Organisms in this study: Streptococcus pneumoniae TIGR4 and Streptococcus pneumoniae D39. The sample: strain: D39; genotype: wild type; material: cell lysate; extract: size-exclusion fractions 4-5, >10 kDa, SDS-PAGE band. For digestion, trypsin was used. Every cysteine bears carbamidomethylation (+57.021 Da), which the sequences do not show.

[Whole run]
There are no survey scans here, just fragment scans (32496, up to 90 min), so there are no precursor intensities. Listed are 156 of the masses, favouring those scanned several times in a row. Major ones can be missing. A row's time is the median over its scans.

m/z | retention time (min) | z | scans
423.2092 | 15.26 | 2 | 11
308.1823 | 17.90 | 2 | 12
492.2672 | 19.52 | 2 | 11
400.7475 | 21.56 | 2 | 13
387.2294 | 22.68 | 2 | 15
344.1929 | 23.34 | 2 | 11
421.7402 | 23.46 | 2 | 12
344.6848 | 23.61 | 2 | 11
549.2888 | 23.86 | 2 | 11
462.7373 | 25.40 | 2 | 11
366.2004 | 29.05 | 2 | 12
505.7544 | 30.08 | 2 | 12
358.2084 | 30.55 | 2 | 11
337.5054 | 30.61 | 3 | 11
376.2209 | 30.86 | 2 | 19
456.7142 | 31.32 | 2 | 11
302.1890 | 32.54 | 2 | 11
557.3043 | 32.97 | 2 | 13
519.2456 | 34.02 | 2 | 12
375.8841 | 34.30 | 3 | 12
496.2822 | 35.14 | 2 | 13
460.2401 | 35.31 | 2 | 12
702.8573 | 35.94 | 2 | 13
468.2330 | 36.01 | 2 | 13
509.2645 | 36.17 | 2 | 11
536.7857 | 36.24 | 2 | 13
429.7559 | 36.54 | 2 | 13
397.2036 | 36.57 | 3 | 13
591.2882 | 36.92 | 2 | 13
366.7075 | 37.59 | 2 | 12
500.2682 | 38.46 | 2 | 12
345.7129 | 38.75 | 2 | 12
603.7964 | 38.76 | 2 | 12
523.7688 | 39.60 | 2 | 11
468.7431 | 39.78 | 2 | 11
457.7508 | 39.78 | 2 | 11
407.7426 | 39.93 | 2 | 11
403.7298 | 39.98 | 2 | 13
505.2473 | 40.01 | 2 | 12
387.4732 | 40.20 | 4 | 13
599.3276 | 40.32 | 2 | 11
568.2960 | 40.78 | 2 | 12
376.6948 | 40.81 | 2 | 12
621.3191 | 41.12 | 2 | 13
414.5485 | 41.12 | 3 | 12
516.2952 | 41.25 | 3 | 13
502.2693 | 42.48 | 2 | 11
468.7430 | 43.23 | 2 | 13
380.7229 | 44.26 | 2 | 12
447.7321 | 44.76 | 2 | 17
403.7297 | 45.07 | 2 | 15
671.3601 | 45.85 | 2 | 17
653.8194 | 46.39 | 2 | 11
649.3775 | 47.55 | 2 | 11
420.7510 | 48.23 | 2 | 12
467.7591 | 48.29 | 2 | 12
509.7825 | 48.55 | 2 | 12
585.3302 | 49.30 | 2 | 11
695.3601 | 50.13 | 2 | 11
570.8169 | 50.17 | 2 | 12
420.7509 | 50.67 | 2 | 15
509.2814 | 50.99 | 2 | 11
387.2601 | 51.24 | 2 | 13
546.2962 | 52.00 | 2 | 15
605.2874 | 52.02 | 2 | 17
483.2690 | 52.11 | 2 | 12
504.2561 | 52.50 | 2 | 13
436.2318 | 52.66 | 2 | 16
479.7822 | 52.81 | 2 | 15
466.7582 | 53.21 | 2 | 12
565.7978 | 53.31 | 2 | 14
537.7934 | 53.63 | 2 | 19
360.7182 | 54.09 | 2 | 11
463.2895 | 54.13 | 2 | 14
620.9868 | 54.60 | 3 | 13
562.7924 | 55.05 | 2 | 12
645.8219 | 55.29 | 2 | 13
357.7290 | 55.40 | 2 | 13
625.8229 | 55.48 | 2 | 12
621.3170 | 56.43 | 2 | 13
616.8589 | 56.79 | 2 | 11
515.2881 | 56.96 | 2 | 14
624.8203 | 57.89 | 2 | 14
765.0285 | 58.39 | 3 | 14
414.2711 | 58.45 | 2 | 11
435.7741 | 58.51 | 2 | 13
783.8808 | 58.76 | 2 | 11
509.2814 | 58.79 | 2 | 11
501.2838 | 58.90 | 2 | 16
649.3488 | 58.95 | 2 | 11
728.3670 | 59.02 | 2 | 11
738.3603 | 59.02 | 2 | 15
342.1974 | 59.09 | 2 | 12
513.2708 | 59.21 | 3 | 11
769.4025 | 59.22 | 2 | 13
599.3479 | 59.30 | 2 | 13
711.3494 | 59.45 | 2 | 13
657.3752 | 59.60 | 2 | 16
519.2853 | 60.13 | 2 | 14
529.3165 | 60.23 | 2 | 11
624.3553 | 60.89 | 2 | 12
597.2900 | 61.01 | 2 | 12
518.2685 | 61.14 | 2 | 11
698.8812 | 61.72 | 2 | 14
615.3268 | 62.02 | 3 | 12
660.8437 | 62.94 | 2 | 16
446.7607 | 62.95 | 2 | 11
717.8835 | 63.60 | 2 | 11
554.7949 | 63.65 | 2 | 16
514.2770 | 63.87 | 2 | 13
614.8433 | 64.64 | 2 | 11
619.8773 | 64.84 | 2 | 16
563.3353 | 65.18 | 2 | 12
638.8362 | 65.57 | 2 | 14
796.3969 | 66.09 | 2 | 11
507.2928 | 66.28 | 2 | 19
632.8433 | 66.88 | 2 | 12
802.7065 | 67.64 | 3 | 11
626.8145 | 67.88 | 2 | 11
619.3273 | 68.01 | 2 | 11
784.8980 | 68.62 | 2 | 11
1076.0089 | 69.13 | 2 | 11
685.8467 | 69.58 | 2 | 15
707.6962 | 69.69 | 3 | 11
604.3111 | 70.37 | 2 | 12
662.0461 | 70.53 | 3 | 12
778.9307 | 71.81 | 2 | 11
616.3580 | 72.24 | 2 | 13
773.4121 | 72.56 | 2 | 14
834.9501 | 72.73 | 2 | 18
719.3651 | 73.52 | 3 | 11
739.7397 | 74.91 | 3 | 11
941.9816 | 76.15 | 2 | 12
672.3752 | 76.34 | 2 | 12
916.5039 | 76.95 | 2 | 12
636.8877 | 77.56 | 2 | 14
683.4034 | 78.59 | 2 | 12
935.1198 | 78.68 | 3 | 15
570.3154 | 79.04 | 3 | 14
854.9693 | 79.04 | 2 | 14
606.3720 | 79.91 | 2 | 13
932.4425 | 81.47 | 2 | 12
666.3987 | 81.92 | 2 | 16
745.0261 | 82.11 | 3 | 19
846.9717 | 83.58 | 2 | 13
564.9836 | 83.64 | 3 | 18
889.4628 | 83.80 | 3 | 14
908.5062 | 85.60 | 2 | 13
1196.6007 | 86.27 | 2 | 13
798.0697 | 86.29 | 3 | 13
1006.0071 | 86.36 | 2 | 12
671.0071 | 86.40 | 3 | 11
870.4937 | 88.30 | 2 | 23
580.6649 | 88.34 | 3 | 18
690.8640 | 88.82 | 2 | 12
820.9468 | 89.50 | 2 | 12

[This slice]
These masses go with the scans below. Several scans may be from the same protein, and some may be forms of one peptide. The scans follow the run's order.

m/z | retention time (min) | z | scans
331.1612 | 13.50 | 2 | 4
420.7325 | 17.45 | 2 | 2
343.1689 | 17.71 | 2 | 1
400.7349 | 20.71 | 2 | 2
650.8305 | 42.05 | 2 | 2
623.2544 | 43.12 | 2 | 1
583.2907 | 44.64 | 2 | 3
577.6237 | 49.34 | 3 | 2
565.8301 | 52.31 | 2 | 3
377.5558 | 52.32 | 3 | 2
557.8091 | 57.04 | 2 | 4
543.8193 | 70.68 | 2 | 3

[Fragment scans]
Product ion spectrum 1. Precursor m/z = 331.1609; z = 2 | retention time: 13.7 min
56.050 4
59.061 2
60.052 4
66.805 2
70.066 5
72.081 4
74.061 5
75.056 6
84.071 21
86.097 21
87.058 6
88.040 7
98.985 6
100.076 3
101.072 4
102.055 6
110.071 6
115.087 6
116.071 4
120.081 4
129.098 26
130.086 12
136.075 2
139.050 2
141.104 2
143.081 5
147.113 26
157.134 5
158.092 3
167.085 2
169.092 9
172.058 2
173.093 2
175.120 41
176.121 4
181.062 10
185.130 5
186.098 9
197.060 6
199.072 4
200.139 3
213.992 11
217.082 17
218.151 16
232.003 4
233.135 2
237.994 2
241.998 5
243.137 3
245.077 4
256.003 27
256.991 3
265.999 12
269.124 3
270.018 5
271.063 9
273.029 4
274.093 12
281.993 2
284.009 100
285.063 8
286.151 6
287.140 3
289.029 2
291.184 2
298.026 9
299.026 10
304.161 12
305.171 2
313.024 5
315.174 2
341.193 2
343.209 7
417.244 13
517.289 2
ID: none found

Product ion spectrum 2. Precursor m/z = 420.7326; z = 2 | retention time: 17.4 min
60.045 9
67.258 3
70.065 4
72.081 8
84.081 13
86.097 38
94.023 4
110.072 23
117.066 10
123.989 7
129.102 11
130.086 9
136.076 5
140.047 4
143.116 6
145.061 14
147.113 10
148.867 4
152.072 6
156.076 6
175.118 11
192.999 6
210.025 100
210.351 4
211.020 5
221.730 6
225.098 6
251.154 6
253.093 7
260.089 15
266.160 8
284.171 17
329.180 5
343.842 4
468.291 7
ID: SGDLAIHK
Match probability: 0.98
Runners-up: none close
From: DEAD-box ATP-dependent RNA helicase CshB (cshB, A0A0H2UPE7)
Assigned peaks: 147.113: y1, 284.171: y2, 468.291: y4, 145.061: b2, 260.089: b3, 129.102: y1-H2O, 130.086: y1-NH3, 266.160: y2-H2O, 60.045: a1, 117.066: a2, 84.081: imm(K-NH3), 86.097: imm(L/I), 110.072: imm(H)

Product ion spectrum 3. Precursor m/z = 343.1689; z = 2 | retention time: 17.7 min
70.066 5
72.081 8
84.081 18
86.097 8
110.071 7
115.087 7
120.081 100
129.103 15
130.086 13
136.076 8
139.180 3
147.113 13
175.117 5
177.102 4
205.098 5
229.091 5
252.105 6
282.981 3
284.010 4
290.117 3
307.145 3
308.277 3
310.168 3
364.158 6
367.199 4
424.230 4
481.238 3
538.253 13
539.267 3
ID: FGGGGYK
Match probability: 0.90
Runners-up: none close
From: DNA gyrase subunit B (gyrB, P0A4L9)
Assigned peaks: 147.113: y1, 367.199: y3, 481.238: y5, 538.253: y6, 205.098: b2, 129.103: y1-H2O, 130.086: y1-NH3, 177.102: a2, 229.091: int(GGGG), 84.081: imm(K-NH3), 120.081: imm(F), 136.076: imm(Y)

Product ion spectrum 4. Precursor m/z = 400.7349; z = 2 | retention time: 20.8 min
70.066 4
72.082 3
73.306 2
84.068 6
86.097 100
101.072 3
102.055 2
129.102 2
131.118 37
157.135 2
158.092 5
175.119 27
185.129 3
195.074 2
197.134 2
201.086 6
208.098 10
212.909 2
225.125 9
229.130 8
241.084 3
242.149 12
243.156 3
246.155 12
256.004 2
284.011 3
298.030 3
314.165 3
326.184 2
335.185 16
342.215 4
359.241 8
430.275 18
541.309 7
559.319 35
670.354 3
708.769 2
ID: LQEALAR
Match probability: 0.99
Runners-up: none close
From: DNA gyrase subunit B (gyrB, P0A4L9)
Assigned peaks: 175.119: y1, 246.155: y2, 359.241: y3, 430.275: y4, 559.319: y5, 242.149: b2, 158.092: y1-NH3, 229.130: y2-NH3, 342.215: y3-NH3, 541.309: y5-H2O, 670.354: y6-NH3, 335.185: y6-H2O++, 225.125: b2-NH3, 157.135: int(AL-CO), 185.129: int(AL), 201.086: int(EA), 86.097: imm(L/I), 102.055: imm(E)

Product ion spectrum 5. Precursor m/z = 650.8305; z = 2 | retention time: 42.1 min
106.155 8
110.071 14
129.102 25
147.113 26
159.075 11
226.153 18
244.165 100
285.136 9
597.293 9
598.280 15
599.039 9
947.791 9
ID: TGTTVHFTPDPK
Match probability: 0.90
Runners-up: none close
From: DNA gyrase subunit B (gyrB, P0A4L9)
Assigned peaks: 147.113: y1, 244.165: y2, 159.075: b2, 597.293: b6, 129.102: y1-H2O, 226.153: y2-H2O, 285.136: int(HF), 110.071: imm(H)

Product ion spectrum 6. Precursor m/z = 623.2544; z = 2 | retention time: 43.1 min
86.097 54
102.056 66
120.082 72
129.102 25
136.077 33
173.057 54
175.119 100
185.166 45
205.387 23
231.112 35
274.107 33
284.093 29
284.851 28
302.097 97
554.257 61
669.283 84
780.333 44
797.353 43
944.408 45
ID: DGEFQDTYDR
Match probability: 0.99
Runners-up: none close
From: DEAD-box ATP-dependent RNA helicase CshB (cshB, A0A0H2UPE7)
Assigned peaks: 175.119: y1, 554.257: y4, 669.283: y5, 797.353: y6, 944.408: y7, 173.057: b2, 302.097: b3, 284.093: b3-H2O, 274.107: a3, 102.056: imm(E), 120.082: imm(F), 136.077: imm(Y)

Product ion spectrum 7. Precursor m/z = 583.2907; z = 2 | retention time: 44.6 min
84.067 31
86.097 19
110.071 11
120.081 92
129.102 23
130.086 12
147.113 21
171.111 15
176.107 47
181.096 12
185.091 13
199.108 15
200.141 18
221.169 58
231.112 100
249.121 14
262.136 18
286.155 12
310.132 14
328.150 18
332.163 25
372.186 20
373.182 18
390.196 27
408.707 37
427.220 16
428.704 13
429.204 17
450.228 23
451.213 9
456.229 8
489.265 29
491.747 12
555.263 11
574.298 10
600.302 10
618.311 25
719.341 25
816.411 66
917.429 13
ID: FTTPTEVQDK
Match probability: 0.99
Runners-up: none close
From: DEAD-box ATP-dependent RNA helicase CshB (cshB, A0A0H2UPE7)
Assigned peaks: 147.113: y1, 262.136: y2, 390.196: y3, 489.265: y4, 618.311: y5, 816.411: y7, 408.707: y7++, 249.121: b2, 129.102: y1-H2O, 130.086: y1-NH3, 372.186: y3-H2O, 600.302: y5-H2O, 450.228: y8-H2O++, 231.112: b2-H2O, 332.163: b3-H2O, 171.111: int(TP-CO), 181.096: int(TP-H2O), 199.108: int(TP), 328.150: int(PTE), 427.220: int(PTEV), 120.081: imm(F)

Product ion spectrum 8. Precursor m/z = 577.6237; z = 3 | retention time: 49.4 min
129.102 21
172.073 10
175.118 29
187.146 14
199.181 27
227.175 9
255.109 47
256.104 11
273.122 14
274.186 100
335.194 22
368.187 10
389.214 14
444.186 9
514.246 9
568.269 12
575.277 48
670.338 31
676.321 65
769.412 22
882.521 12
ID: LLKDNEDNLTGEDVR
Match probability: 0.90
Runners-up: none close
From: DNA gyrase subunit B (gyrB, P0A4L9)
Assigned peaks: 175.118: y1, 274.186: y2, 389.214: y3, 575.277: y5, 676.321: y6, 227.175: b2, 199.181: a2

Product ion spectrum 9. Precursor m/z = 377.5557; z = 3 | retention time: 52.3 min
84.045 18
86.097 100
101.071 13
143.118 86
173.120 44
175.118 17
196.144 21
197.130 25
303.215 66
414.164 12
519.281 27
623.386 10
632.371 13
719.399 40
ID: GLQISITDKR
Match probability: 0.99
Runners-up: none close
From: DNA gyrase subunit B (gyrB, P0A4L9)
Assigned peaks: 175.118: y1, 303.215: y2, 519.281: y4, 632.371: y5, 719.399: y6, 143.118: a2, 84.045: imm(Q-NH3), 86.097: imm(L/I), 101.071: imm(Q)

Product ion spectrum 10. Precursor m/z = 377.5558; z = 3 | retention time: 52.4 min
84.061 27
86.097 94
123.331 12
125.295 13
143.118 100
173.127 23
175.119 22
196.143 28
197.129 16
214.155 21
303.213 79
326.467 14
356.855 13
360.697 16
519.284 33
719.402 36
Same precursor as scan 9 and at about the same time. Recurring here: that scan's y1, y2, y4 and y6.
ID: GLQISITDKR
Match probability: 0.90
Runners-up: none close
From: DNA gyrase subunit B (gyrB, P0A4L9)
Assigned peaks: 175.119: y1, 303.213: y2, 519.284: y4, 719.402: y6, 143.118: a2, 86.097: imm(L/I)

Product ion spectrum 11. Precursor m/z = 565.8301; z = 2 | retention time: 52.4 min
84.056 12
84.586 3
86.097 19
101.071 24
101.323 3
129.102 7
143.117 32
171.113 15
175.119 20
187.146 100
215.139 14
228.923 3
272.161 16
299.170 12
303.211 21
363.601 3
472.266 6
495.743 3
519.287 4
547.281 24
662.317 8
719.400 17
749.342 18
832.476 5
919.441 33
Same neutral mass as scan 10, at another charge and at about the same time. Shared peaks include that scan's y1, y2, y4 and y6.
ID: GLQISITDKR
Match probability: 0.99
Runners-up: none close
From: DNA gyrase subunit B (gyrB, P0A4L9)
Assigned peaks: 175.119: y1, 303.211: y2, 519.287: y4, 719.400: y6, 832.476: y7, 171.113: b2, 299.170: b3, 472.266: y8-NH3++, 143.117: a2, 86.097: imm(L/I), 101.071: imm(Q)

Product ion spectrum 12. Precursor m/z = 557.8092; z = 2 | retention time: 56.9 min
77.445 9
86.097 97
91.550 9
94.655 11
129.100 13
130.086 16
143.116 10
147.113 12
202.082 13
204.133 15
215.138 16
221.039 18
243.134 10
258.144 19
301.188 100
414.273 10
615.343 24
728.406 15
ID: SGLEISNLPGK
Match probability: 0.99
Runners-up: none close
From: DNA gyrase subunit B (gyrB, P0A4L9)
Assigned peaks: 147.113: y1, 204.133: y2, 301.188: y3, 414.273: y4, 615.343: y6, 258.144: b3, 130.086: y1-NH3, 202.082: int(SN), 215.138: int(LE-CO), 243.134: int(LE), 86.097: imm(L/I)

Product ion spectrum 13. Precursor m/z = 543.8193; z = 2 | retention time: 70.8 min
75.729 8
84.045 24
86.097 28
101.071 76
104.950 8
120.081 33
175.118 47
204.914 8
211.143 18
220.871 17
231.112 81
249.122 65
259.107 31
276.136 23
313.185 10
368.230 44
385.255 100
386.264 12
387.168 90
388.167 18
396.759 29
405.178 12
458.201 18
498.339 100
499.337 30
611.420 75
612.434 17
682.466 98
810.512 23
ID: EFQAILPIR
Match probability: 0.99
Runners-up: none close
From: DNA gyrase subunit B (gyrB, P0A4L9)
Assigned peaks: 175.118: y1, 385.255: y3, 498.339: y4, 611.420: y5, 682.466: y6, 810.512: y7, 405.178: b3, 368.230: y3-NH3, 259.107: b2-H2O, 387.168: b3-H2O, 458.201: b4-H2O, 249.122: a2, 211.143: int(LP), 276.136: int(FQ), 313.185: int(QAI), 84.045: imm(E-H2O), 86.097: imm(L/I), 101.071: imm(Q), 120.081: imm(F)

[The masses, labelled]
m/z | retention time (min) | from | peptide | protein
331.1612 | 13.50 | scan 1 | unlabelled | -
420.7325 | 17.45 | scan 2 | SGDLAIHK | cshB
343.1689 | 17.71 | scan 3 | FGGGGYK | gyrB
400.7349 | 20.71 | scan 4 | LQEALAR | gyrB
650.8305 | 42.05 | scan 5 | TGTTVHFTPDPK | gyrB
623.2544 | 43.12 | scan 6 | DGEFQDTYDR | cshB
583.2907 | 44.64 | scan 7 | FTTPTEVQDK | cshB
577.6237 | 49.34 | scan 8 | LLKDNEDNLTGEDVR | gyrB
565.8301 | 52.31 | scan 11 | GLQISITDKR | gyrB
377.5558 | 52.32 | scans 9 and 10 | GLQISITDKR | gyrB
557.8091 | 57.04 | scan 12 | SGLEISNLPGK | gyrB
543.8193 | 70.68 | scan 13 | EFQAILPIR | gyrB

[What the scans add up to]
- Scans 2, 6 and 7: 3 peptides of DEAD-box ATP-dependent RNA helicase CshB (cshB, A0A0H2UPE7). These scans cover residues 21-30, 139-146 and 371-380 of its 447 residues.
- Scans 3, 4, 5, 8, 9, 10, 11, 12 and 13: 7 peptides of DNA gyrase subunit B (gyrB, P0A4L9). These scans cover residues 111-117, 170-181, 207-216, 311-325, 405-415, 448-456 and 565-571 of its 648 residues.